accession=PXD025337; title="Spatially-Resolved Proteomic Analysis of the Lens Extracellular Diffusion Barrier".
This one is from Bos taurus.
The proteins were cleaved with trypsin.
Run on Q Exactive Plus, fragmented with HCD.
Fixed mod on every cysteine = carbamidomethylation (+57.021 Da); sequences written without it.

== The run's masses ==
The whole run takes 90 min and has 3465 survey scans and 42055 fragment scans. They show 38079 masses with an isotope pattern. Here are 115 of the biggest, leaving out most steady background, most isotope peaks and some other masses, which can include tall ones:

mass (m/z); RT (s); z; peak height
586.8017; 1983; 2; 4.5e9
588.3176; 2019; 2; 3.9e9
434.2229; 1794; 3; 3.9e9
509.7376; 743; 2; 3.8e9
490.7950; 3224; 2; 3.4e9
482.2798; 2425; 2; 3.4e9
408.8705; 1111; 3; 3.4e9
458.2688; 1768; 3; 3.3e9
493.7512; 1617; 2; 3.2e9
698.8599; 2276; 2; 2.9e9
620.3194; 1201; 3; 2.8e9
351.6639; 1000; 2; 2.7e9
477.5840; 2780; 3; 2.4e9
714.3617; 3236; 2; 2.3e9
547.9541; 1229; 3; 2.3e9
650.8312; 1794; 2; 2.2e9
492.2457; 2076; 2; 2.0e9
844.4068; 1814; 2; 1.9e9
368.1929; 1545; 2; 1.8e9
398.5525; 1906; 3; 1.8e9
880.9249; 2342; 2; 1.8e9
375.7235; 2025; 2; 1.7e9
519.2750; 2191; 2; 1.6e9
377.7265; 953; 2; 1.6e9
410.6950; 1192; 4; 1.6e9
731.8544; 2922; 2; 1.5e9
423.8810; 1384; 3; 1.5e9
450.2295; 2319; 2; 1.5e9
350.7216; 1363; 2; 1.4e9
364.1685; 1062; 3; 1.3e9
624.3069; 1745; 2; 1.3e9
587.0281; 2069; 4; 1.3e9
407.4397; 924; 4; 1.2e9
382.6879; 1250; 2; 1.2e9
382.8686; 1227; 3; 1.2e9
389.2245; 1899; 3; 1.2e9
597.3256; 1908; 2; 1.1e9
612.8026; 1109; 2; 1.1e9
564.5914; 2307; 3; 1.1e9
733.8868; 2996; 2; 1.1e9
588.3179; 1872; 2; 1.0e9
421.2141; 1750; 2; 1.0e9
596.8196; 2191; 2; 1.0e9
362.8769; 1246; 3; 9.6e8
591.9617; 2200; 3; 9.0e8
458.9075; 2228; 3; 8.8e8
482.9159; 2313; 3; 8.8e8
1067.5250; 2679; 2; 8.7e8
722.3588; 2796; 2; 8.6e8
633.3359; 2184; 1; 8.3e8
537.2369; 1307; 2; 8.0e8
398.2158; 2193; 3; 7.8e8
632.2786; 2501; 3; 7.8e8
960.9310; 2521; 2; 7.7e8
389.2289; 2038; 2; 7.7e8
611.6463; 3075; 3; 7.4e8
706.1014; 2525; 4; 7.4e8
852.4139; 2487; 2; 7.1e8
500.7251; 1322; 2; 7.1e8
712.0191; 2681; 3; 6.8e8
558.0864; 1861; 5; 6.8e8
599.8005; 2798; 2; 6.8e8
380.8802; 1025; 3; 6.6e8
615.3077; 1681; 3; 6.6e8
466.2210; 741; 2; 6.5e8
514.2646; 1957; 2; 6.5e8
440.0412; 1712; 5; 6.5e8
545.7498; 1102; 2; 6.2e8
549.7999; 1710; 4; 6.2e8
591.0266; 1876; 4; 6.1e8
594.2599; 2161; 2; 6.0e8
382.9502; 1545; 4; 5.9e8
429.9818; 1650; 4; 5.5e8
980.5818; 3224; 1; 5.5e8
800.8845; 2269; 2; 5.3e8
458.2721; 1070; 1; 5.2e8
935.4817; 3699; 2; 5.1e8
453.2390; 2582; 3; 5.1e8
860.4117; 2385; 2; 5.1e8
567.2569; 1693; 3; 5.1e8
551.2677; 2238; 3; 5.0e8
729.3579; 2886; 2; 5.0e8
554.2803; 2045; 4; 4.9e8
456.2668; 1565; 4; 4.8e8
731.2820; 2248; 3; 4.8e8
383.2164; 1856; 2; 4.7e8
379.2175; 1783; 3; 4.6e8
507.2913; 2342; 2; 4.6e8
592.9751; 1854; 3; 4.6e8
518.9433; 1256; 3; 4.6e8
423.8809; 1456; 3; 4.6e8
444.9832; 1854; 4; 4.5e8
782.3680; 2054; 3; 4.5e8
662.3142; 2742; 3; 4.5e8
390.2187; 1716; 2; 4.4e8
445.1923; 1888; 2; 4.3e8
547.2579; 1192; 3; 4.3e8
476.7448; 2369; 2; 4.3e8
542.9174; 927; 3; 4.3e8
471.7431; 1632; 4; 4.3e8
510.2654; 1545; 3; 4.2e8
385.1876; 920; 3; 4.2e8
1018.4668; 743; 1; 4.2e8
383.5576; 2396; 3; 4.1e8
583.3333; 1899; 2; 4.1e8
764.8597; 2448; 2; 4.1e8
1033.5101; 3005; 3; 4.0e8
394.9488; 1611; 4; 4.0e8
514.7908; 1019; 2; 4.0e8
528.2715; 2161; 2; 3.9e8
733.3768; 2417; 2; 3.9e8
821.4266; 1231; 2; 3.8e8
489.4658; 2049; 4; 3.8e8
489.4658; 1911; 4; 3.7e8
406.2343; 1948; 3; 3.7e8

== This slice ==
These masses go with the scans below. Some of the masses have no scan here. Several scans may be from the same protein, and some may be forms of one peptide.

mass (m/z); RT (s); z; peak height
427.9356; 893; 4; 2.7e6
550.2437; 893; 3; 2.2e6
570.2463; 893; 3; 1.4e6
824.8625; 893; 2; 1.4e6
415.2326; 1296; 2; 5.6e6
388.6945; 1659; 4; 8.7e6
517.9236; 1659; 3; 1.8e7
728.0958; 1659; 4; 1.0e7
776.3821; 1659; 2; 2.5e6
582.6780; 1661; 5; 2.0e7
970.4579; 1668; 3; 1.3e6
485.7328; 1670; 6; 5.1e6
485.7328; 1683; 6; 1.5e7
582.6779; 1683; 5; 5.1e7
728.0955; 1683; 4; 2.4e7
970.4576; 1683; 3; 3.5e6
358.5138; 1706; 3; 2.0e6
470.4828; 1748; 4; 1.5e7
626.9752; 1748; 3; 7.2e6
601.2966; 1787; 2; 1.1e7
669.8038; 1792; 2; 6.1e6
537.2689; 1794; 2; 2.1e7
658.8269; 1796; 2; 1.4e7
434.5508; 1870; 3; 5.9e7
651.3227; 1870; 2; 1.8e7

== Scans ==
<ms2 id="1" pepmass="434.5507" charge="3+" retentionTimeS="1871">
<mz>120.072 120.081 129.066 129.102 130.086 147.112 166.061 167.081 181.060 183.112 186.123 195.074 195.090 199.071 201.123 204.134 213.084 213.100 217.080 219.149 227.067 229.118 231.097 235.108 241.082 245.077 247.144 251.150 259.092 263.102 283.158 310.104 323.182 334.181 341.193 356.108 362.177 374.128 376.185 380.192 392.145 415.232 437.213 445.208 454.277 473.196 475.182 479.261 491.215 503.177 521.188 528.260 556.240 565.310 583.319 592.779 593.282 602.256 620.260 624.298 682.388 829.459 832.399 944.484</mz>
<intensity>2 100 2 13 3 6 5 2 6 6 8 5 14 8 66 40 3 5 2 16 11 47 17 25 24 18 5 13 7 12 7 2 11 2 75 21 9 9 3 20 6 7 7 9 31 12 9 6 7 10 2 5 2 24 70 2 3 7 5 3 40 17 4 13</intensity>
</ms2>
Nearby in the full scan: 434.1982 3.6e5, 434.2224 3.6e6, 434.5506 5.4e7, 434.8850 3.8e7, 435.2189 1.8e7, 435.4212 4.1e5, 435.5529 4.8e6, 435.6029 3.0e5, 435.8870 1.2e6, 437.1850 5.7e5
Likeliest peptide: VQ[+0.9840]EDFVEIHGK
Match confidence: secure
Protein: Alpha-crystallin A chain (CRYAA, P02470)
Fragment assignments: F immonium at 120.081, y1-H2O+ at 129.102, y1-NH3+ at 130.086, y1+ at 147.112, y2-H2O+ at 186.123, a2+ at 201.123, y2+ at 204.134, int ED-CO at 217.080, int FV-CO at 219.149, int ED-H2O at 227.067, b2+ at 229.118, int Q[+0.9840]E-CO at 231.097, int DF-CO at 235.108, int Q[+0.9840]E-H2O at 241.082, int ED at 245.077, int FV at 247.144, int IH at 251.150, int Q[+0.9840]E at 259.092, int DF at 263.102, y5-H2O++ at 283.158, y3-H2O+ at 323.182, y3+ at 341.193, int FVE at 376.185, int EIH at 380.192, int EDF at 392.145, y7++ at 415.232, int EIHG at 437.213, y4+ at 454.277, int VEIH at 479.261, int EDFV at 491.215, int Q[+0.9840]EDF at 521.188, y9-H2O++ at 528.260, y5-H2O+ at 565.310, y5+ at 583.319, y10-H2O++ at 592.779, y10-H2O++ 13C at 593.282, b5+ at 620.260, y6+ at 682.388, y7+ at 829.459, y8+ at 944.484

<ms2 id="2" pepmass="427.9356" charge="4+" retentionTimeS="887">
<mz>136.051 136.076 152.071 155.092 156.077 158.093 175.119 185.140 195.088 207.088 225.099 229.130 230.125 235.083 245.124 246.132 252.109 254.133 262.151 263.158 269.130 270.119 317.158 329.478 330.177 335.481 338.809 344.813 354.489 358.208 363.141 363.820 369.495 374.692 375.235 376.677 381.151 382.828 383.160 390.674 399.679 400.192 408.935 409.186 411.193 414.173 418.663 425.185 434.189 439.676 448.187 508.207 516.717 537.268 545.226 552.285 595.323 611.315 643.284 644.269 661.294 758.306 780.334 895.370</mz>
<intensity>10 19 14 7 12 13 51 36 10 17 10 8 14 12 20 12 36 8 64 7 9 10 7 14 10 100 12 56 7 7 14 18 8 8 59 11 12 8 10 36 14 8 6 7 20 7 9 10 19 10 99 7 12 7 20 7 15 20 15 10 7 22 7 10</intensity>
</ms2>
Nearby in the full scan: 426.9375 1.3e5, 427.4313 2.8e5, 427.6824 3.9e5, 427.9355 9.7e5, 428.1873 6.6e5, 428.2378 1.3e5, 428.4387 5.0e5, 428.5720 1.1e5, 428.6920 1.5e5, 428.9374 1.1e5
Likeliest peptide: HNERQDDHGY[+79.9663]ISR selected as M+2
Match confidence: probable
Protein: Alpha-crystallin A chain (CRYAA, P02470)
Fragment assignments: Y immonium at 136.076, y1-NH3+ at 158.093, y1+ at 175.119, int HG at 195.088, b2-NH3+ at 235.083, y2-NH3+ at 245.124, b2+ at 252.109, y2+ at 262.151, b4++ at 269.130, b8+++ at 344.813, y3-NH3+ at 358.208, b3-H2O+ at 363.141, b9+++ at 363.820, y3+ at 375.235, b3+ at 381.151, b6++ at 390.674, int NER at 400.192, b7-NH3++ at 439.676, b7++ at 448.187, b8-NH3++ at 508.207, b8++ at 516.717, b9++ at 545.226, b6+ at 780.334, b7+ at 895.370

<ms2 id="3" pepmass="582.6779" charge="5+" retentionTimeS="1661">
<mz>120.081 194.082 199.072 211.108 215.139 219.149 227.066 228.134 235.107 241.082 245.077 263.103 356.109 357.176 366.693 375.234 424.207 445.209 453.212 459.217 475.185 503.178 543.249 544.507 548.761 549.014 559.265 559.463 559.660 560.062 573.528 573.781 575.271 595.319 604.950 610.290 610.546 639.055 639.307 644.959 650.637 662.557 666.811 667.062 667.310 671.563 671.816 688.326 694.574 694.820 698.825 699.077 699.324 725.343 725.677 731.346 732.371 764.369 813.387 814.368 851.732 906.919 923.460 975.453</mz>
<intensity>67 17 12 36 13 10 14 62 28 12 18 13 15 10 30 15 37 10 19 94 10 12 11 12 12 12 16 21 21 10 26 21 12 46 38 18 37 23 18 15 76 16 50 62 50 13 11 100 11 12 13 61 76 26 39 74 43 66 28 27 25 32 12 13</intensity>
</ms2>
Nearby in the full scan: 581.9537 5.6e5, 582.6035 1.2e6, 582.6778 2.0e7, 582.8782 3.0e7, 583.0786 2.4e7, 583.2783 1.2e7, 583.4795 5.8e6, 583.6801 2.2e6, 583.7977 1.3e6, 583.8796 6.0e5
Likeliest peptide: VQEDFVEIHGKHN[+0.9840]ERQDDHGYISR
Match confidence: probable
Competing matches: VQEDFVEIHGKHNERQ[+0.9840]DDHGYISR (outside chance)
Positional isomers that this scan does not fully resolve.
Protein: Alpha-crystallin A chain (CRYAA, P02470)
Fragment assignments under the best match: F immonium at 120.081, b2-NH3+ at 211.108, int ED-H2O at 227.066, b2+ at 228.134, int DF-CO at 235.107, int ED at 245.077, int DF at 263.103, b3+ at 357.176, y6++ at 366.693, y3+ at 375.234, y7++ at 424.207, y11+++ at 459.217, y13+++ at 543.249, y5+ at 595.319, y15+++ at 604.950, y16+++ at 650.637, y11++ at 688.326, y18+++ at 731.346, y6+ at 732.371, y19+++ at 764.369, y20+++ at 813.387, y13++ at 814.368, y21+++ at 851.732, y15++ at 906.919, y16++ at 975.453

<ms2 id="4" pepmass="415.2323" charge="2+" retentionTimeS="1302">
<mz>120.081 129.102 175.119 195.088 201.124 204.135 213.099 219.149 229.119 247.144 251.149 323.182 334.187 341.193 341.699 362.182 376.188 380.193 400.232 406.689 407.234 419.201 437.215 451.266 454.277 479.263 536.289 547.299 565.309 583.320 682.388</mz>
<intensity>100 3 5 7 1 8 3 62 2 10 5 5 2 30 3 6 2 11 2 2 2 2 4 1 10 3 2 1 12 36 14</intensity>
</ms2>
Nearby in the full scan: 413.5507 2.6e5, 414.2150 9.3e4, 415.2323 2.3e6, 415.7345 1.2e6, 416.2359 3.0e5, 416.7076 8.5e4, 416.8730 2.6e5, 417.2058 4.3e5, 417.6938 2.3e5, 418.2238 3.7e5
Against scan 1, this peptide measures about 472.18 Da lighter. Recurring here: scan 1's y2+, y3+, y4+, y5+ and y6+.
Likeliest peptide: FVEIHGK
Match confidence: secure
Protein: Alpha-crystallin A chain (CRYAA, P02470)
Fragment assignments: F immonium at 120.081, y1-H2O+ at 129.102, int HG at 195.088, int VE-CO at 201.124, y2+ at 204.135, a2+ at 219.149, int VE at 229.119, b2+ at 247.144, int IH at 251.149, y3-H2O+ at 323.182, y3+ at 341.193, y6++ at 341.699, int EIH-H2O at 362.182, b3+ at 376.188, int EIH at 380.193, int EIHG at 437.215, y4+ at 454.277, int VEIH at 479.263, y5-H2O+ at 565.309, y5+ at 583.320, y6+ at 682.388

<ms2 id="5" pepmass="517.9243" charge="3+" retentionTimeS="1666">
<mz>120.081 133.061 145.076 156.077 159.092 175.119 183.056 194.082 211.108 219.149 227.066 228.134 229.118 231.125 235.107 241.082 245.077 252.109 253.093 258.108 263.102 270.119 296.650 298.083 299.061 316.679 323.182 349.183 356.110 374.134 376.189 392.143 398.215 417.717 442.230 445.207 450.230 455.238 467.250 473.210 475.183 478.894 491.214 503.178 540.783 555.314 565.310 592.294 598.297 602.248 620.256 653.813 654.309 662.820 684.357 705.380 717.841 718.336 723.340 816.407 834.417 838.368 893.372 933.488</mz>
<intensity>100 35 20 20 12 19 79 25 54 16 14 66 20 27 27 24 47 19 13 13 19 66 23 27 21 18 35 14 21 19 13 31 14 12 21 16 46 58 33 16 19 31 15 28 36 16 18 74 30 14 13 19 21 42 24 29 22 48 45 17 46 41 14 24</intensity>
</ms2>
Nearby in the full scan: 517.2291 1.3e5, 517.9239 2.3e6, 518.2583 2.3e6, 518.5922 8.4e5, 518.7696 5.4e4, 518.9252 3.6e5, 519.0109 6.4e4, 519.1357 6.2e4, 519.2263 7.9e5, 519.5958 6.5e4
Likeliest peptide: VQEDFVEIHGKHN
Match confidence: secure
Protein: Alpha-crystallin A chain (CRYAA, P02470)
Fragment assignments: F immonium at 120.081, y1+ at 133.061, b2-NH3+ at 211.108, int ED-H2O at 227.066, b2+ at 228.134, int VE at 229.118, int DF-CO at 235.107, int ED at 245.077, y2-H2O+ at 252.109, y2-NH3+ at 253.093, int QE at 258.108, int DF at 263.102, y2+ at 270.119, y5++ at 296.650, int HGK at 323.182, int EDF-H2O at 374.134, int FVE at 376.189, int EDF at 392.143, y3+ at 398.215, y7++ at 417.717, y4+ at 455.238, y8++ at 467.250, int EDFV at 491.214, y9++ at 540.783, y5+ at 592.294, y10++ at 598.297, b5-NH3+ at 602.248, y11-H2O++ at 653.813, y11-NH3++ at 654.309, y11++ at 662.820, y6+ at 705.380, y12-H2O++ at 717.841, b6+ at 718.336, y7-H2O+ at 816.407, y7+ at 834.417, y8+ at 933.488

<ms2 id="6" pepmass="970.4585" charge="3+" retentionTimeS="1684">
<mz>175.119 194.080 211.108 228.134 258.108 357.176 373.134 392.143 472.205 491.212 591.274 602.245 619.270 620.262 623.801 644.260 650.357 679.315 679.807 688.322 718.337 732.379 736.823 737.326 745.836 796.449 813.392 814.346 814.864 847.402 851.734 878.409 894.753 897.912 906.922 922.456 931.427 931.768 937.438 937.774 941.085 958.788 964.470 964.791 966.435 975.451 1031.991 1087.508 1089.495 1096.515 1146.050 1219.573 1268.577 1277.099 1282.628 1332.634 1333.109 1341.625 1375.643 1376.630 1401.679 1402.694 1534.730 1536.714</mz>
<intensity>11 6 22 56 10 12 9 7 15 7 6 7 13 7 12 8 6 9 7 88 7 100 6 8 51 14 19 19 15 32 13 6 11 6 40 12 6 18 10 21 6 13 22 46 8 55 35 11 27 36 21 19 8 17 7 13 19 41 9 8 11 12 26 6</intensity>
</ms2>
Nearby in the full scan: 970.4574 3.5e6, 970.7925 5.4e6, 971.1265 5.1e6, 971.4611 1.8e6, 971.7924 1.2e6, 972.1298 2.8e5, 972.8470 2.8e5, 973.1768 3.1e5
Same neutral mass as scan 3, in a different charge state and at about the same time. The peaks in common include that scan's b2+, b3+, y6+, y11++, y15++, y16++ and y21+++.
Likeliest peptide: VQEDFVEIHGKHN[+0.9840]ERQDDHGYISR
Match confidence: secure
Protein: Alpha-crystallin A chain (CRYAA, P02470)
Fragment assignments: y1+ at 175.119, b2-NH3+ at 211.108, b2+ at 228.134, int QE at 258.108, b3+ at 357.176, int QED at 373.134, int EDF at 392.143, b4+ at 472.205, int EDFV at 491.212, a5+ at 591.274, b5-NH3+ at 602.245, b5+ at 619.270, y10++ at 623.801, y11-H2O++ at 679.315, y11-NH3++ at 679.807, y11++ at 688.322, b6+ at 718.337, y6+ at 732.379, y12-H2O++ at 736.823, y12-NH3++ at 737.326, y12++ at 745.836, y7+ at 847.402, y21+++ at 851.734, y14++ at 878.409, y22+++ at 894.753, y15-H2O++ at 897.912, y15++ at 906.922, y23+++ at 937.438, y23+++ 13C at 937.774, parent-NH3+++ at 964.791, y16++ at 975.451, b17++ at 1031.991, y18-H2O++ at 1087.508, b18++ at 1089.495, y18++ at 1096.515, y19++ at 1146.050, y20++ at 1219.573, y21-NH3++ at 1268.577, y21++ at 1277.099, y22-NH3++ at 1333.109, y22++ at 1341.625, y11+ at 1375.643, b13+ at 1534.730

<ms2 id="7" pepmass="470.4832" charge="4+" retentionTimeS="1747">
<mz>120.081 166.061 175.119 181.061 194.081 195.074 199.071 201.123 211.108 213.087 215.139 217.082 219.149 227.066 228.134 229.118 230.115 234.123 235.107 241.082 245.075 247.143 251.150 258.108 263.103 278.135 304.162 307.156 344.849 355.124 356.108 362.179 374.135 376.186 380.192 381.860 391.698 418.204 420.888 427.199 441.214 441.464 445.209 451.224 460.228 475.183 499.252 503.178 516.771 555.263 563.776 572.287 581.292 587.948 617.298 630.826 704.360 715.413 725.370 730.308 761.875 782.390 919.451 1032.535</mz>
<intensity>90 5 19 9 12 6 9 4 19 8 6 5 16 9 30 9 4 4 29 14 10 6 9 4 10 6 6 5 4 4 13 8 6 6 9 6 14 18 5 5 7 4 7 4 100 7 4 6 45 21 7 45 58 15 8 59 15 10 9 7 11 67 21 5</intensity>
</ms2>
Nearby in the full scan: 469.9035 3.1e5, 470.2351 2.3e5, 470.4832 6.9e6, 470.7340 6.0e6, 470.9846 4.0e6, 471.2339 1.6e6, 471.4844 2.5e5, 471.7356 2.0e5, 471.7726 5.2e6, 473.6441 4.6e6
Relative to scan 5, the neutral mass is about 327.15 Da heavier. Shared peaks include scan 5's b2+. Moved by the same mass, divided by the ion's charge: scan 5's y3+ to 725.370 (y5+ here), y4+ to 782.390 (y6+ here), y5+ to 919.451 (y7+ here), y5++ to 460.228 (y7++ here), y6+ to 1032.535 (y8+ here).
Likeliest peptide: VQEDFVEIHGK[+42.0106]HNER
Match confidence: probable
Protein: Alpha-crystallin A chain (CRYAA, P02470)
Fragment assignments: F immonium at 120.081, y1+ at 175.119, int VE-CO at 201.123, b2-NH3+ at 211.108, int ED-CO at 217.082, int FV-CO at 219.149, int ED-H2O at 227.066, b2+ at 228.134, int VE at 229.118, int QE-CO at 230.115, int DF-CO at 235.107, int ED at 245.075, int FV at 247.143, int IH at 251.150, int QE at 258.108, int DF at 263.103, y4++ at 278.135, y2+ at 304.162, y7+++ at 307.156, y8+++ at 344.849, int EIH-H2O at 362.179, int FVE at 376.186, int EIH at 380.192, y6++ at 391.698, y3+ at 418.204, y10+++ at 420.888, y7-H2O++ at 451.224, y7++ at 460.228, y8++ at 516.771, y4+ at 555.263, y9-H2O++ at 572.287, y9++ at 581.292, y10++ at 630.826, y11++ at 704.360, y5+ at 725.370, y12++ at 761.875, y6+ at 782.390, y7+ at 919.451, y8+ at 1032.535

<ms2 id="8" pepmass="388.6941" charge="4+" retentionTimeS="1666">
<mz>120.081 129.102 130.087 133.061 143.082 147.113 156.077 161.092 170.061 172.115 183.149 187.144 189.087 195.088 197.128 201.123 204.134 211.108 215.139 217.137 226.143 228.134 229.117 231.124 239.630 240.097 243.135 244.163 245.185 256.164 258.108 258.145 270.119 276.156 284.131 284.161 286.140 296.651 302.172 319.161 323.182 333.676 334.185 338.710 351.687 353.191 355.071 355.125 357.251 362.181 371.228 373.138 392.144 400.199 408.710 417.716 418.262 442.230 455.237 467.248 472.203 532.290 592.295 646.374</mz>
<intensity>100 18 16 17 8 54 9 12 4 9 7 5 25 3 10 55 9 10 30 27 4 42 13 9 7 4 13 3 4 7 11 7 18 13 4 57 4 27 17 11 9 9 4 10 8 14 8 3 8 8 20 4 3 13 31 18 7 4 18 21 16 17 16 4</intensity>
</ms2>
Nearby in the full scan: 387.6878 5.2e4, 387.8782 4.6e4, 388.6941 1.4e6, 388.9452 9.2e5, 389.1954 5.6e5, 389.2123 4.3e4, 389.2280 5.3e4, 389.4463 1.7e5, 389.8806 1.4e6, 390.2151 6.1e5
Same neutral mass as scan 5, in a different charge state and at about the same time. Recurring here: that scan's b2+, y1+, y2+, y4+, y5+, y5++, y7++ and y8++.
Likeliest peptide: VQEDFVEIHGKHN
Match confidence: secure
Protein: Alpha-crystallin A chain (CRYAA, P02470)
Fragment assignments: F immonium at 120.081, y1+ at 133.061, b2-NH3+ at 211.108, b2+ at 228.134, y2+ at 270.119, y5++ at 296.651, int HGK at 323.182, y6++ at 353.191, int QED-H2O at 355.125, int QED at 373.138, int EDF at 392.144, y7-H2O++ at 408.710, y7++ at 417.716, y4+ at 455.237, y8++ at 467.248, b4+ at 472.203, y5+ at 592.295

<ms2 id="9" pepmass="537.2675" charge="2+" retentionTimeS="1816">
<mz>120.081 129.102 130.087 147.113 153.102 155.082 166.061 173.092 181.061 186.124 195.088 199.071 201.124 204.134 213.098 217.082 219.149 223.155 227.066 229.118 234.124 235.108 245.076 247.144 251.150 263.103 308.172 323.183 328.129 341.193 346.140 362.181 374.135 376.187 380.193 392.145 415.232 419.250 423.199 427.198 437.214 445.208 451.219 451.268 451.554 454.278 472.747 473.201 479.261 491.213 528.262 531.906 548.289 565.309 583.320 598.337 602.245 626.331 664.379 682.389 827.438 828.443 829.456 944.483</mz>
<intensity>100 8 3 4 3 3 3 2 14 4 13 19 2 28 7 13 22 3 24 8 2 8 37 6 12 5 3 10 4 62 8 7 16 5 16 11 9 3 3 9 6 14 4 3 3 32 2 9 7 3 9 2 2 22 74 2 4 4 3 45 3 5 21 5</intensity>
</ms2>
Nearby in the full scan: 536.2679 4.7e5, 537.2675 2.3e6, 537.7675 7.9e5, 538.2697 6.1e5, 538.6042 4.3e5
Against scan 4, this peptide measures about 244.07 Da heavier. Shared peaks include that scan's y2+, y3+, y4+, y5+ and y6+. Shifted by that mass: that scan's b2+ to 491.213 (b4+ here).
Likeliest peptide: EDFVEIHGK
Match confidence: secure
Protein: Alpha-crystallin A chain (CRYAA, P02470)
Fragment assignments: F immonium at 120.081, y1-H2O+ at 129.102, y1-NH3+ at 130.087, y1+ at 147.113, y2-H2O+ at 186.124, int HG at 195.088, int VE-CO at 201.124, y2+ at 204.134, a2+ at 217.082, int FV-CO at 219.149, int IH-CO at 223.155, b2-H2O+ at 227.066, int VE at 229.118, int DF-CO at 235.108, b2+ at 245.076, int FV at 247.144, int IH at 251.150, int DF at 263.103, int IHG at 308.172, y3-H2O+ at 323.183, y3+ at 341.193, int EIH-H2O at 362.181, b3-H2O+ at 374.135, int FVE at 376.187, int EIH at 380.193, b3+ at 392.145, y7++ at 415.232, int EIHG at 437.214, y4+ at 454.278, y8++ at 472.747, b4-H2O+ at 473.201, int VEIH at 479.261, b4+ at 491.213, parent-H2O++ at 528.262, y5-H2O+ at 565.309, y5+ at 583.320, b5-H2O+ at 602.245, y6-H2O+ at 664.379, y6+ at 682.389, y7+ at 829.456, y8+ at 944.483

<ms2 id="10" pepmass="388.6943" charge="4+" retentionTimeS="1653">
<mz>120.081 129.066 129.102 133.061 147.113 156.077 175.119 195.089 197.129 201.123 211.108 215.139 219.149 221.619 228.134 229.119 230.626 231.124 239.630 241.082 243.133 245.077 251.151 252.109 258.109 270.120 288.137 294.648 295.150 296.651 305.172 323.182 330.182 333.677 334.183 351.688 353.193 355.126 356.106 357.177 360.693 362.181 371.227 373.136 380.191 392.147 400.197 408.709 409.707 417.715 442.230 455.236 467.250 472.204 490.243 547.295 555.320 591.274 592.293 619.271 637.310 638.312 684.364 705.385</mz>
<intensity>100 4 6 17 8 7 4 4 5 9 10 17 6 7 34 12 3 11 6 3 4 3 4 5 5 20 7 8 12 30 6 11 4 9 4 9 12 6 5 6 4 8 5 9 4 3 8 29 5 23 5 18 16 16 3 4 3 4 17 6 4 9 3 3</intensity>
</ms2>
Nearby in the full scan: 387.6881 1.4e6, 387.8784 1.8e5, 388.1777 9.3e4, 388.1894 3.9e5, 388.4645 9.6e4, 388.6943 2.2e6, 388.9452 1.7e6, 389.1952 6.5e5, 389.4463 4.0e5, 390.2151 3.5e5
The same precursor as scan 8 and at about the same time. Recurring here: scan 8's y1+, y2+, y4+, y5+, y5++, y6++, y7++ and y8++.
Likeliest peptide: VQEDFVEIHGKHN
Match confidence: secure
Protein: Alpha-crystallin A chain (CRYAA, P02470)
Fragment assignments: F immonium at 120.081, y1+ at 133.061, int HG at 195.089, int VE-CO at 201.123, b2-NH3+ at 211.108, int EI-CO at 215.139, b2+ at 228.134, int VE at 229.119, int EI at 243.133, int ED at 245.077, int IH at 251.151, y2-H2O+ at 252.109, int QE at 258.109, y2+ at 270.120, y5-NH3++ at 288.137, y5++ at 296.651, int HGK at 323.182, y6++ at 353.193, int QED-H2O at 355.126, b3+ at 357.177, int EIH-H2O at 362.181, int QED at 373.136, int EIH at 380.191, int EDF at 392.147, y7-H2O++ at 408.709, y7++ at 417.715, y4+ at 455.236, y8++ at 467.250, b4+ at 472.204, a5+ at 591.274, y5+ at 592.293, b5+ at 619.271, y6+ at 705.385

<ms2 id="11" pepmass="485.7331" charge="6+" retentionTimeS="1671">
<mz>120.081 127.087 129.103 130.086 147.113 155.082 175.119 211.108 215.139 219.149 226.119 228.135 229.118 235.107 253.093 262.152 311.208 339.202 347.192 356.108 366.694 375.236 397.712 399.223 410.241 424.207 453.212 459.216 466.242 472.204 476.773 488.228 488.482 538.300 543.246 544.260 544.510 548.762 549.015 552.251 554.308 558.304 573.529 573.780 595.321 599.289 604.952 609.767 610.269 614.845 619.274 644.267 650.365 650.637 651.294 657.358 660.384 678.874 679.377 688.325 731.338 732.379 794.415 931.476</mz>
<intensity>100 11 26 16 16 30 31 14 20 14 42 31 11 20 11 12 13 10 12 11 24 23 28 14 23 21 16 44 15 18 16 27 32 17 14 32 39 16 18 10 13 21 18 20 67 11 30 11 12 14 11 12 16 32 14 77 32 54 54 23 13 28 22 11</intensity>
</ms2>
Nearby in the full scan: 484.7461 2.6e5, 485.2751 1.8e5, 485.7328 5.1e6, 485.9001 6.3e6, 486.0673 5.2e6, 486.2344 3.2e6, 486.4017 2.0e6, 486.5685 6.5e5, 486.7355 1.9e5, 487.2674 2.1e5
Same neutral mass as scan 6, in a different charge state and at about the same time. The peaks in common include that scan's b2+, b4+, b5+, y1+, y6+ and y11++.
Likeliest peptide: VQEDFVEIHGKHN[+0.9840]ERQDDHGYISR
Match confidence: favoured
Competing matches: VQEDFVEIHGKHNERQDDHGYISR selected as M+1 (outside chance); VQEDFVEIHGKHNERQ[+0.9840]DDHGYISR (outside chance)
Protein: Alpha-crystallin A chain (CRYAA, P02470)
Fragment assignments under the best match: F immonium at 120.081, y1+ at 175.119, b2-NH3+ at 211.108, b2+ at 228.135, y2+ at 262.152, y6++ at 366.694, y3+ at 375.236, y7++ at 424.207, y11+++ at 459.216, b4+ at 472.204, y4+ at 538.300, y13+++ at 543.246, y5+ at 595.321, y15+++ at 604.952, b5+ at 619.274, y16+++ at 650.637, y11++ at 688.325, y6+ at 732.379

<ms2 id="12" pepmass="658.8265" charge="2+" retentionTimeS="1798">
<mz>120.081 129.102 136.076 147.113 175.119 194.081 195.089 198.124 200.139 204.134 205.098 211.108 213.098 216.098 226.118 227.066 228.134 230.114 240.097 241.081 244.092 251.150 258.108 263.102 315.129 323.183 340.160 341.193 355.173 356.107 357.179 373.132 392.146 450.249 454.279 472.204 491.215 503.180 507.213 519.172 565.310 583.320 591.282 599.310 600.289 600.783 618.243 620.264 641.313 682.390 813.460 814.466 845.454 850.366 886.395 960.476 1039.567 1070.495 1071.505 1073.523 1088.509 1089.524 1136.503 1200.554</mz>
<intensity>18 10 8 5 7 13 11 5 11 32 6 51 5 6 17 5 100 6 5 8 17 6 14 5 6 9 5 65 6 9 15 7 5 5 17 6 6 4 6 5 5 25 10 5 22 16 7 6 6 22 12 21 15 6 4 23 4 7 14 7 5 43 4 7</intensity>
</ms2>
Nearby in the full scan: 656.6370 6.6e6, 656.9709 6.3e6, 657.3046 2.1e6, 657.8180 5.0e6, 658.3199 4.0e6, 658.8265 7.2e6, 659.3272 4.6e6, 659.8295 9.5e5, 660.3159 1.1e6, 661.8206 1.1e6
Likeliest peptide: no reliable match

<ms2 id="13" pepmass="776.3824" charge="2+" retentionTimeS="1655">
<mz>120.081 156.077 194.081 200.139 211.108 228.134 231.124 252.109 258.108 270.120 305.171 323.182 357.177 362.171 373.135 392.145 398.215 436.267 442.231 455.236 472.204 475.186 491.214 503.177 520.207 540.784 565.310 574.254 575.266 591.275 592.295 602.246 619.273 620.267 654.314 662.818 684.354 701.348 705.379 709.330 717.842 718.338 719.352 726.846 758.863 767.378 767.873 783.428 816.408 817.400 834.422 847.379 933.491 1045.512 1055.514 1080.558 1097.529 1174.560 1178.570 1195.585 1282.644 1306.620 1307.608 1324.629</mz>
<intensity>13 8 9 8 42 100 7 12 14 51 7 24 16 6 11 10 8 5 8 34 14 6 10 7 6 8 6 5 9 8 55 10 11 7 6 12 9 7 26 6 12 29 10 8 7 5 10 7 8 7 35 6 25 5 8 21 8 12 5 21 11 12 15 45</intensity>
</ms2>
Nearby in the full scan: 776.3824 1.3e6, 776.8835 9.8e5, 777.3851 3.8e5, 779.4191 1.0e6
The same neutral mass as scan 5, at another charge and at about the same time. Shared peaks include scan 5's y3+, y4+, y5+, y6+, y7+, y8+, y9++ and y11++.
Likeliest peptide: VQEDFVEIHGKHN
Match confidence: secure
Protein: Alpha-crystallin A chain (CRYAA, P02470)
Fragment assignments: F immonium at 120.081, a2+ at 200.139, b2-NH3+ at 211.108, b2+ at 228.134, y2-H2O+ at 252.109, int QE at 258.108, y2+ at 270.120, int HGK at 323.182, b3+ at 357.177, int DFV at 362.171, int QED at 373.135, int EDF at 392.145, y3+ at 398.215, int IHGK at 436.267, y4+ at 455.236, b4+ at 472.204, int EDFV at 491.214, int QEDF at 520.207, y9++ at 540.784, y5-NH3+ at 575.266, a5+ at 591.275, y5+ at 592.295, b5-NH3+ at 602.246, b5+ at 619.273, y11++ at 662.818, b12-H2O++ at 701.348, y6+ at 705.379, y12-H2O++ at 717.842, b6+ at 718.338, y12++ at 726.846, parent-H2O++ at 767.378, parent-NH3++ at 767.873, y7-H2O+ at 816.408, y7-NH3+ at 817.400, y7+ at 834.422, b7+ at 847.379, y8+ at 933.491, y9+ at 1080.558, b9+ at 1097.529, y10-NH3+ at 1178.570, y10+ at 1195.585, b11+ at 1282.644, y11-H2O+ at 1306.620, y11-NH3+ at 1307.608, y11+ at 1324.629

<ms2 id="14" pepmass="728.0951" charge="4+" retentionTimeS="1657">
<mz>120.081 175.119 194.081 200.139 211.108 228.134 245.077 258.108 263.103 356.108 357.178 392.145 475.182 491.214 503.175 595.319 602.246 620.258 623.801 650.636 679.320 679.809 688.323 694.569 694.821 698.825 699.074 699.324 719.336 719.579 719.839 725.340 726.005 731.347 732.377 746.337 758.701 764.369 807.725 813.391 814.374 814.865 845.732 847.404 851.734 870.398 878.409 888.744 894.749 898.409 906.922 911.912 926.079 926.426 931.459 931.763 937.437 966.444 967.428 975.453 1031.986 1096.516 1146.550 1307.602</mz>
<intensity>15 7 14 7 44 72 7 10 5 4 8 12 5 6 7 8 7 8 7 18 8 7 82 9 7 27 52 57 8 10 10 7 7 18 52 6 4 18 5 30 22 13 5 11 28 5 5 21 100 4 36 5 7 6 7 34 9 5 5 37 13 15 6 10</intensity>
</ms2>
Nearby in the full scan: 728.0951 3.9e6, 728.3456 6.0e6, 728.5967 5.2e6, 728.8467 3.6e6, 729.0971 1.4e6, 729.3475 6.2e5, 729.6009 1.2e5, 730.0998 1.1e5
Same neutral mass as scan 3, in a different charge state and at about the same time. Recurring here: scan 3's y13++, y15++, y16++, y16+++, y18+++, y19+++, y20+++ and y21+++.
Likeliest peptide: VQEDFVEIHGKHN[+0.9840]ERQDDHGYISR
Match confidence: secure
Protein: Alpha-crystallin A chain (CRYAA, P02470)
Fragment assignments: F immonium at 120.081, y1+ at 175.119, a2+ at 200.139, b2-NH3+ at 211.108, b2+ at 228.134, int ED at 245.077, int QE at 258.108, int DF at 263.103, b3+ at 357.178, int EDF at 392.145, int EDFV at 491.214, y5+ at 595.319, b5-NH3+ at 602.246, y10++ at 623.801, y16+++ at 650.636, y11-H2O++ at 679.320, y11-NH3++ at 679.809, y11++ at 688.323, y18+++ at 731.347, y6+ at 732.377, y19+++ at 764.369, y20+++ at 813.391, y13++ at 814.374, y7+ at 847.404, y21+++ at 851.734, y14++ at 878.409, y22+++ at 894.749, y15-NH3++ at 898.409, y15++ at 906.922, y23+++ at 937.437, y16-H2O++ at 966.444, y16++ at 975.453, b17++ at 1031.986, y18++ at 1096.516

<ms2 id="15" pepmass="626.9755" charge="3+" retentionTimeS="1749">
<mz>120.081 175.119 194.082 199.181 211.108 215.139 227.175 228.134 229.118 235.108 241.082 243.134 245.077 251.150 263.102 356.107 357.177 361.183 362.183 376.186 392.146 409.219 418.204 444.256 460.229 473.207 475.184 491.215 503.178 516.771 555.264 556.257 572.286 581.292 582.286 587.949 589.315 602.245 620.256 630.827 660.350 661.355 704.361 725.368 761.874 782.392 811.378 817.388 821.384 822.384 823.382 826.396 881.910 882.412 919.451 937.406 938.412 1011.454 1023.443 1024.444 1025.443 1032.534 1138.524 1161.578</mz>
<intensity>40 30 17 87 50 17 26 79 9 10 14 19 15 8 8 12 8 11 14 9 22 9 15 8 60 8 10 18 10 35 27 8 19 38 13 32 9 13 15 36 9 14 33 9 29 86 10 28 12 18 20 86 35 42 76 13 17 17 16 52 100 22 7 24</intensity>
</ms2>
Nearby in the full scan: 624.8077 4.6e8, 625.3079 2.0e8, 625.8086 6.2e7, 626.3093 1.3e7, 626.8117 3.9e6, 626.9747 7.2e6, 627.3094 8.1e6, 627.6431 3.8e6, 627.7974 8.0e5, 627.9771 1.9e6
Same neutral mass as scan 7, at another charge and at about the same time. Shared peaks include scan 7's y7+, y7++, y8+, y8++, y9++, y10++, y11++ and y12++.
Likeliest peptide: VQEDFVEIHGK[+42.0106]HNER
Match confidence: probable
Protein: Alpha-crystallin A chain (CRYAA, P02470)
Fragment assignments: F immonium at 120.081, y1+ at 175.119, b2-NH3+ at 211.108, int EI-CO at 215.139, b2+ at 228.134, int VE at 229.118, int DF-CO at 235.108, int EI at 243.134, int ED at 245.077, int IH at 251.150, int DF at 263.102, b3+ at 357.177, int FVE at 376.186, int EDF at 392.146, y3+ at 418.204, y7++ at 460.229, int EDFV at 491.215, y8++ at 516.771, y4+ at 555.264, y9-H2O++ at 572.286, y9++ at 581.292, b5-NH3+ at 602.245, y10++ at 630.827, y11++ at 704.361, y5+ at 725.368, y12++ at 761.874, y6+ at 782.392, y13-H2O++ at 817.388, y13++ at 826.396, y14-NH3++ at 881.910, y14-NH3++ 13C at 882.412, y7+ at 919.451, y8+ at 1032.534, y9+ at 1161.578

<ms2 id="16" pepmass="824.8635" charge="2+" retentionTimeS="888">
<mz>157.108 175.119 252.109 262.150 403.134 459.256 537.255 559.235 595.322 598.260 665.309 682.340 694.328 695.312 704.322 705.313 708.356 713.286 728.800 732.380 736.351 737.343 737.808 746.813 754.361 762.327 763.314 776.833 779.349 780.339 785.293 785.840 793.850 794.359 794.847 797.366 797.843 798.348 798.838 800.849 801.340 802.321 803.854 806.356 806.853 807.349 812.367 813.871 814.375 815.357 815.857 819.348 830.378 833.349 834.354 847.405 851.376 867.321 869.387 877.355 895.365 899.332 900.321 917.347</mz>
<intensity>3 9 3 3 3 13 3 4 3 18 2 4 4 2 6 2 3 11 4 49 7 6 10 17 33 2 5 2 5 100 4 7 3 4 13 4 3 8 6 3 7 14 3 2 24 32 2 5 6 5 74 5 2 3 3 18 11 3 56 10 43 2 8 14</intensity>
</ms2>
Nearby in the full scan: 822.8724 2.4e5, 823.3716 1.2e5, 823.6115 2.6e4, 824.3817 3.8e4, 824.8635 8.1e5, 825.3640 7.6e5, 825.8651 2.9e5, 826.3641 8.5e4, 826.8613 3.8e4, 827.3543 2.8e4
Compared with scan 14, this peptide measures about 1260.64 Da lighter. The peaks in common include that scan's y1+, y5+, y6+ and y7+.
Likeliest peptide: HNERQDDHGYISR plus a sodium ion in place of a proton (+21.982 Da), site not determined
Match confidence: probable
Protein: Alpha-crystallin A chain (CRYAA, P02470)
Fragment assignments: y1-H2O+ at 157.108, y1+ at 175.119, b2+ at 252.109, y2+ at 262.150, b3+ at 403.134, b4+ at 559.235, y5+ at 595.322, b12-H2O++ at 728.800, y6+ at 732.380, b12++ at 737.808, b6-NH3+ at 785.293, b6+ at 802.321, parent-H2O++ at 815.857, y7-NH3+ at 830.378, y7+ at 847.405, b7-H2O+ at 899.332, b7-NH3+ at 900.321, b7+ at 917.347

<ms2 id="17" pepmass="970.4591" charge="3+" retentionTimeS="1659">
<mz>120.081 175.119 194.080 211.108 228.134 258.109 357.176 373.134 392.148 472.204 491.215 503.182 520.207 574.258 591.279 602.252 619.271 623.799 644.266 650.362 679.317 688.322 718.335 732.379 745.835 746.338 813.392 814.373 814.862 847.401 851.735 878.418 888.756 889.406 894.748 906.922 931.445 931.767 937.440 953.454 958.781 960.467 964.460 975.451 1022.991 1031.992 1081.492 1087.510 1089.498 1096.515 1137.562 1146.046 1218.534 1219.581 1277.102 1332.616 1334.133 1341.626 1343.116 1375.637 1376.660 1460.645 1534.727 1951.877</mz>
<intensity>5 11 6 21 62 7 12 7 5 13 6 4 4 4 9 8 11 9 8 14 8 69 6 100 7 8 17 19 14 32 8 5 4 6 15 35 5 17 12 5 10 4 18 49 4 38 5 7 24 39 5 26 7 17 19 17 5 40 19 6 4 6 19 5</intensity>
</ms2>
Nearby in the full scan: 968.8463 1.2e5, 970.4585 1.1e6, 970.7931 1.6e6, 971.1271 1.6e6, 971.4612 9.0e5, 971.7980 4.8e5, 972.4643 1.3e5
The same precursor as scan 6 and at about the same time. The peaks in common include that scan's y18++, y19++, y20++, y21++, y21+++, y22++, y22+++ and y23+++.
Likeliest peptide: VQEDFVEIHGKHN[+0.9840]ERQDDHGYISR
Match confidence: secure
Protein: Alpha-crystallin A chain (CRYAA, P02470)
Fragment assignments: F immonium at 120.081, y1+ at 175.119, b2-NH3+ at 211.108, b2+ at 228.134, int QE at 258.109, b3+ at 357.176, int QED at 373.134, int EDF at 392.148, b4+ at 472.204, int EDFV at 491.215, int QEDF at 520.207, a5+ at 591.279, b5-NH3+ at 602.252, b5+ at 619.271, y10++ at 623.799, y11-H2O++ at 679.317, y11++ at 688.322, b6+ at 718.335, y6+ at 732.379, y12++ at 745.835, y12++ 13C at 746.338, y13++ at 814.373, y7+ at 847.401, y21+++ at 851.735, y14++ at 878.418, y22+++ at 894.748, y15++ at 906.922, y23+++ at 937.440, b8+ at 960.467, parent-H2O+++ at 964.460, y16++ at 975.451, b17++ at 1031.992, y18-H2O++ at 1087.510, b18++ at 1089.498, y18++ at 1096.515, y19++ at 1146.046, y20++ at 1219.581, y21++ at 1277.102, y22-H2O++ at 1332.616, y22++ at 1341.626, y11+ at 1375.637, b13+ at 1534.727

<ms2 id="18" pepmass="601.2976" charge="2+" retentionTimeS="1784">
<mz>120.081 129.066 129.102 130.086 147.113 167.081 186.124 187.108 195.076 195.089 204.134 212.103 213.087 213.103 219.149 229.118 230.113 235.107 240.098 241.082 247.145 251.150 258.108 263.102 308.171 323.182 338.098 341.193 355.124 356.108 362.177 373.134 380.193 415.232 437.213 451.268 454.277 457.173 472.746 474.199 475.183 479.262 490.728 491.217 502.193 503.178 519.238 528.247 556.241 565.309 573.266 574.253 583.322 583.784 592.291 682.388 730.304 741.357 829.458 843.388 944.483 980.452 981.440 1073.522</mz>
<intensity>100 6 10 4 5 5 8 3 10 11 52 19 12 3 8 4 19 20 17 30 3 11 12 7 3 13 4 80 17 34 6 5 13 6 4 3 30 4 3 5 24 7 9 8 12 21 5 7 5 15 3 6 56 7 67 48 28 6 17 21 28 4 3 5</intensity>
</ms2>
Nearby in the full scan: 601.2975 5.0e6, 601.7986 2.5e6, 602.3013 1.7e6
Compared with scan 9, the neutral mass is about 128.06 Da heavier. Shared peaks include scan 9's y3+, y4+, y5+, y6+, y7+, y7++, y8+ and y8++. Moved by the same mass: that scan's b2+ to 373.134 (b3+ here).
Likeliest peptide: QEDFVEIHGK
Match confidence: secure
Protein: Alpha-crystallin A chain (CRYAA, P02470)
Fragment assignments: F immonium at 120.081, y1-H2O+ at 129.102, y1-NH3+ at 130.086, y1+ at 147.113, y2-H2O+ at 186.124, y2-NH3+ at 187.108, int HG at 195.089, y2+ at 204.134, int FV-CO at 219.149, int VE at 229.118, a2+ at 230.113, int DF-CO at 235.107, b2-H2O+ at 240.098, b2-NH3+ at 241.082, int FV at 247.145, int IH at 251.150, b2+ at 258.108, int DF at 263.102, int IHG at 308.171, y3-H2O+ at 323.182, y3+ at 341.193, b3-H2O+ at 355.124, b3-NH3+ at 356.108, b3+ at 373.134, int EIH at 380.193, y7++ at 415.232, int EIHG at 437.213, y4+ at 454.277, y8++ at 472.746, int VEIH at 479.262, b8-H2O++ at 490.728, b8-NH3++ at 491.217, b4-H2O+ at 502.193, b4-NH3+ at 503.178, b9-H2O++ at 519.238, b9++ at 528.247, y5-H2O+ at 565.309, y5+ at 583.322, parent-H2O++ at 592.291, y6+ at 682.388, b6-H2O+ at 730.304, y7+ at 829.458, b7-H2O+ at 843.388, y8+ at 944.483, b8-H2O+ at 980.452, b8-NH3+ at 981.440, y9+ at 1073.522

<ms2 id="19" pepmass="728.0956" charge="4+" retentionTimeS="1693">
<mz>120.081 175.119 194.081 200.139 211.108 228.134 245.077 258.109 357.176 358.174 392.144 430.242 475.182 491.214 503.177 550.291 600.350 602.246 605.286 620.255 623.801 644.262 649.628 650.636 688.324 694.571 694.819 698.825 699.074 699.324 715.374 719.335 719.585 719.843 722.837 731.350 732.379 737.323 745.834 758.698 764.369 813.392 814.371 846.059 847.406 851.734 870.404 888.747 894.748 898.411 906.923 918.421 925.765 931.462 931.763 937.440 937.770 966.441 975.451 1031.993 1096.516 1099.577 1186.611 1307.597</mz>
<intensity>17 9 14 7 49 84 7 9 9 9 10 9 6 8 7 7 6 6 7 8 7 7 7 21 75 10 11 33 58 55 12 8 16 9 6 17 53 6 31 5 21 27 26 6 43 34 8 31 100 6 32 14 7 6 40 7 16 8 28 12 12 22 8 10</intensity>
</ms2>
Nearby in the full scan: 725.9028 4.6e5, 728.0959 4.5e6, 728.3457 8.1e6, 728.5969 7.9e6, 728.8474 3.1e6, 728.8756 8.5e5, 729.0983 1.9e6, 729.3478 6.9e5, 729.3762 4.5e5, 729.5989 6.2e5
The same neutral mass as scan 3, in a different charge state. The peaks in common include scan 3's y13++, y15++, y16++, y16+++, y18+++, y19+++, y20+++ and y21+++.
Likeliest peptide: VQEDFVEIHGKHN[+0.9840]ERQDDHGYISR
Match confidence: secure
Protein: Alpha-crystallin A chain (CRYAA, P02470)
Fragment assignments: F immonium at 120.081, y1+ at 175.119, a2+ at 200.139, b2-NH3+ at 211.108, b2+ at 228.134, int ED at 245.077, int QE at 258.109, b3+ at 357.176, int EDF at 392.144, int EDFV at 491.214, b5-NH3+ at 602.246, y10++ at 623.801, y16+++ at 650.636, y11++ at 688.324, y18+++ at 731.350, y6+ at 732.379, y12-NH3++ at 737.323, y12++ at 745.834, y19+++ at 764.369, y20+++ at 813.392, y13++ at 814.371, y7+ at 847.406, y21+++ at 851.734, y22+++ at 894.748, y15-NH3++ at 898.411, y15++ at 906.923, y23+++ at 937.440, y23+++ 13C at 937.770, y16-H2O++ at 966.441, y16++ at 975.451, b17++ at 1031.993, y18++ at 1096.516

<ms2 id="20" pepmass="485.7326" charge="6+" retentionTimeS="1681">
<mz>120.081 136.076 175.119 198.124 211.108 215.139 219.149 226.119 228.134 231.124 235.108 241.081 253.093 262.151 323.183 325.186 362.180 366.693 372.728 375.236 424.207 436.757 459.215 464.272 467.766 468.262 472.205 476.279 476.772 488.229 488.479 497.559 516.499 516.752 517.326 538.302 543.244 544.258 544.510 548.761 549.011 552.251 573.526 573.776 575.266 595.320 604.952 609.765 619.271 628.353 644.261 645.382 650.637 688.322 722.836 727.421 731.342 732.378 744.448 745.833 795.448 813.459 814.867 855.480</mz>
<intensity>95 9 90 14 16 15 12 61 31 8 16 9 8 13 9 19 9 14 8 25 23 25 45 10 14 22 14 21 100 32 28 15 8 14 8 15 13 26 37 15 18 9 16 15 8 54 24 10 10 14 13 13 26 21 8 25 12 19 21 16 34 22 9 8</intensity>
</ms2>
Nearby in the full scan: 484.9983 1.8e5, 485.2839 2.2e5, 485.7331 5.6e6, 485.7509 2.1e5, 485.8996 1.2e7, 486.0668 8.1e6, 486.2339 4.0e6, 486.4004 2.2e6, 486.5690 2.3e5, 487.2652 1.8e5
The same neutral mass as scan 14, at another charge and at about the same time. The peaks in common include scan 14's b2+, y1+, y5+, y6+, y11++, y16+++ and y18+++.
Likeliest peptide: VQEDFVEIHGKHN[+0.9840]ERQDDHGYISR
Match confidence: probable
Competing matches: VQEDFVEIHGKHNERQ[+0.9840]DDHGYISR (outside chance)
Positional isomers that this scan does not fully resolve.
Protein: Alpha-crystallin A chain (CRYAA, P02470)
Fragment assignments under the best match: F immonium at 120.081, Y immonium at 136.076, y1+ at 175.119, b2-NH3+ at 211.108, b2+ at 228.134, int HN[+0.9840] at 253.093, y2+ at 262.151, int HGK at 323.183, y6++ at 366.693, y3+ at 375.236, y7++ at 424.207, y11+++ at 459.215, b4+ at 472.205, y12+++ at 497.559, y4+ at 538.302, y13+++ at 543.244, y5+ at 595.320, y15+++ at 604.952, b5+ at 619.271, y16+++ at 650.637, y11++ at 688.322, y18+++ at 731.342, y6+ at 732.378, y12++ at 745.833

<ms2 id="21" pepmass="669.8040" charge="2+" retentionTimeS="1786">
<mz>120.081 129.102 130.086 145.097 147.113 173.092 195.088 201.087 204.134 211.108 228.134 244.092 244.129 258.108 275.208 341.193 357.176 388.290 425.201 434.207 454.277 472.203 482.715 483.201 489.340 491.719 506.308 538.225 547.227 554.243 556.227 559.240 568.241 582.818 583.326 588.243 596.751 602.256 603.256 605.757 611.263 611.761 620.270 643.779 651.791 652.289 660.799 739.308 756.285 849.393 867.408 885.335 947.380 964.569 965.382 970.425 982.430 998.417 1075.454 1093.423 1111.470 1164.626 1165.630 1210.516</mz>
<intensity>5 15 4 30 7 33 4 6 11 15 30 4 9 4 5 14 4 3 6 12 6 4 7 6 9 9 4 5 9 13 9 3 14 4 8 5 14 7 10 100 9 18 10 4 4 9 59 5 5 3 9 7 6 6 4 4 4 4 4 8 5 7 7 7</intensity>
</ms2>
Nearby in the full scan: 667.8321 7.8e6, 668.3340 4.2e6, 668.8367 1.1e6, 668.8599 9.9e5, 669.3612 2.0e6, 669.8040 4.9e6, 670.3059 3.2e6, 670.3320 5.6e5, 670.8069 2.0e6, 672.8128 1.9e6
Likeliest peptide: none found

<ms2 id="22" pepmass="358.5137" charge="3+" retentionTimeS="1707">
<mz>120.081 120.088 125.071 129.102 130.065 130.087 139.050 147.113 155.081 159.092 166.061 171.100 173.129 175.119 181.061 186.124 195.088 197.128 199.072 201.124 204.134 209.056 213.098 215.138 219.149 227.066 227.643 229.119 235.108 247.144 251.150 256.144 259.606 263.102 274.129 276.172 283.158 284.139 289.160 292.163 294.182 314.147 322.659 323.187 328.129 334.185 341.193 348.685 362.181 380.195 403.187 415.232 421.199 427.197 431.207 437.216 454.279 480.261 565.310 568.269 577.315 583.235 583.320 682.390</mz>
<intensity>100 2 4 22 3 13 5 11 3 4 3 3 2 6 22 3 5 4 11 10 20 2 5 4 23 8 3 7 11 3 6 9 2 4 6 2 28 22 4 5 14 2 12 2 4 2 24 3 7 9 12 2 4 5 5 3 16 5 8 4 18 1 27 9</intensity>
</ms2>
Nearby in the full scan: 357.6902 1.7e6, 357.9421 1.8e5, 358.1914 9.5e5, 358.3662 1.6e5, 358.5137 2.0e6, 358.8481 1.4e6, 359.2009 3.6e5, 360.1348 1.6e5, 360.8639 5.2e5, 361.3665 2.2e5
Same neutral mass as scan 9, in a different charge state, but 2 min earlier. The peaks in common include scan 9's y1+, y2+, y3+, y4+, y5+, y6+ and y7++.
Likeliest peptide: EDFVEIHGK
Match confidence: secure
Protein: Alpha-crystallin A chain (CRYAA, P02470)
Fragment assignments: F immonium at 120.081, y1-H2O+ at 129.102, y1-NH3+ at 130.087, y1+ at 147.113, y3++ at 171.100, y2-H2O+ at 186.124, int HG at 195.088, int VE-CO at 201.124, y2+ at 204.134, int FV-CO at 219.149, b2-H2O+ at 227.066, y4++ at 227.643, int VE at 229.119, int DF-CO at 235.108, int FV at 247.144, int IH at 251.150, int DF at 263.102, y5-H2O++ at 283.158, y5++ at 292.163, y3+ at 341.193, int EIH-H2O at 362.181, int EIH at 380.195, y7++ at 415.232, int EIHG at 437.216, y4+ at 454.279, y5-H2O+ at 565.310, y5+ at 583.320, y6+ at 682.390

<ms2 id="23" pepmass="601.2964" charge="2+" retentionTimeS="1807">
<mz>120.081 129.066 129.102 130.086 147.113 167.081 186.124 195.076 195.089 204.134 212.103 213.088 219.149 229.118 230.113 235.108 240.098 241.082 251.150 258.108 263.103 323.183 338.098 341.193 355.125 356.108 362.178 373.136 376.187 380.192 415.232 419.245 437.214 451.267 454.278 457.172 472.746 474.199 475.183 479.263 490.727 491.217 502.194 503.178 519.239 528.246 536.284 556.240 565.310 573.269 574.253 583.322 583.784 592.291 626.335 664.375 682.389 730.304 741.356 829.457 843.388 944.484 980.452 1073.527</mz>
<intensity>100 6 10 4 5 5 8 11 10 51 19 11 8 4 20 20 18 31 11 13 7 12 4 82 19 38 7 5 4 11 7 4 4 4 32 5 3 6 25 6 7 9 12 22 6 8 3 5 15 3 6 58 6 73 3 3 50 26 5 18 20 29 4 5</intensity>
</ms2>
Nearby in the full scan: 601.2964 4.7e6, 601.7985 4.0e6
Same precursor as scan 18 and at about the same time. Shared peaks include that scan's y4+, y5+, y6+, y7+, y7++, y8+, y8++ and y9+.
Likeliest peptide: QEDFVEIHGK
Match confidence: secure
Protein: Alpha-crystallin A chain (CRYAA, P02470)
Fragment assignments: F immonium at 120.081, y1-H2O+ at 129.102, y1-NH3+ at 130.086, y1+ at 147.113, y2-H2O+ at 186.124, int HG at 195.089, y2+ at 204.134, int VE at 229.118, a2+ at 230.113, int DF-CO at 235.108, b2-H2O+ at 240.098, b2-NH3+ at 241.082, int IH at 251.150, b2+ at 258.108, int DF at 263.103, y3-H2O+ at 323.183, y3+ at 341.193, b3-H2O+ at 355.125, b3-NH3+ at 356.108, b3+ at 373.136, int FVE at 376.187, int EIH at 380.192, y7++ at 415.232, int EIHG at 437.214, y4+ at 454.278, y8++ at 472.746, int VEIH at 479.263, b8-H2O++ at 490.727, b8-NH3++ at 491.217, b4-H2O+ at 502.194, b4-NH3+ at 503.178, b9-H2O++ at 519.239, b9++ at 528.246, y5-H2O+ at 565.310, y5+ at 583.322, parent-H2O++ at 592.291, y6-H2O+ at 664.375, y6+ at 682.389, b6-H2O+ at 730.304, y7+ at 829.457, b7-H2O+ at 843.388, y8+ at 944.484, b8-H2O+ at 980.452, y9+ at 1073.527

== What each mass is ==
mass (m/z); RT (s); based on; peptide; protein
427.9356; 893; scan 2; HNERQDDHGY[+79.9663]ISR selected as M+2; CRYAA
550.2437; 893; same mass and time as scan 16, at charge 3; HNERQDDHGYISR plus a sodium ion in place of a proton (+21.982 Da), site not determined; CRYAA
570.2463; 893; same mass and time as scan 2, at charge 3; HNERQDDHGY[+79.9663]ISR selected as M+2; CRYAA
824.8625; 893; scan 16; HNERQDDHGYISR with a sodium ion in place of a proton (+21.982 Da) (unlocalised); CRYAA
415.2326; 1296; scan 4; FVEIHGK; CRYAA
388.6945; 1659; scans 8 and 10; VQEDFVEIHGKHN; CRYAA
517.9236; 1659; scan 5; VQEDFVEIHGKHN; CRYAA
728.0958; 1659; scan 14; VQEDFVEIHGKHN[+0.9840]ERQDDHGYISR; CRYAA
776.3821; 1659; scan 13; VQEDFVEIHGKHN; CRYAA
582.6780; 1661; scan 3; VQEDFVEIHGKHN[+0.9840]ERQDDHGYISR (site uncertain); CRYAA
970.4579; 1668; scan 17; VQEDFVEIHGKHN[+0.9840]ERQDDHGYISR; CRYAA
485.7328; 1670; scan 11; VQEDFVEIHGKHN[+0.9840]ERQDDHGYISR (modification uncertain); CRYAA
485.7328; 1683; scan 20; VQEDFVEIHGKHN[+0.9840]ERQDDHGYISR (site uncertain); CRYAA
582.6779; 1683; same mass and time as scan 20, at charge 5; VQEDFVEIHGKHN[+0.9840]ERQDDHGYISR (site uncertain); CRYAA
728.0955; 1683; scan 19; VQEDFVEIHGKHN[+0.9840]ERQDDHGYISR; CRYAA
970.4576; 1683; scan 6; VQEDFVEIHGKHN[+0.9840]ERQDDHGYISR; CRYAA
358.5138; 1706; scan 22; EDFVEIHGK; CRYAA
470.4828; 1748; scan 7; VQEDFVEIHGK[+42.0106]HNER; CRYAA
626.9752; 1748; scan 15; VQEDFVEIHGK[+42.0106]HNER; CRYAA
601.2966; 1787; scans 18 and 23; QEDFVEIHGK; CRYAA
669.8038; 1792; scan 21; unassigned; -
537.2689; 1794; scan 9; EDFVEIHGK; CRYAA
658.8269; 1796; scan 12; unassigned; -
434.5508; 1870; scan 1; VQ[+0.9840]EDFVEIHGK; CRYAA
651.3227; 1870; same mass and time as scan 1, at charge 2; VQ[+0.9840]EDFVEIHGK; CRYAA

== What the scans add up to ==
- Scans 1, 2, 3, 4, 5, 6, 7, 8, 9, 10, 11, 13, 14, 15, 16, 17, 18, 19, 20, 22 and 23: 8 peptides of Alpha-crystallin A chain (CRYAA, P02470). These scans cover residues 89-112 of its 173 residues.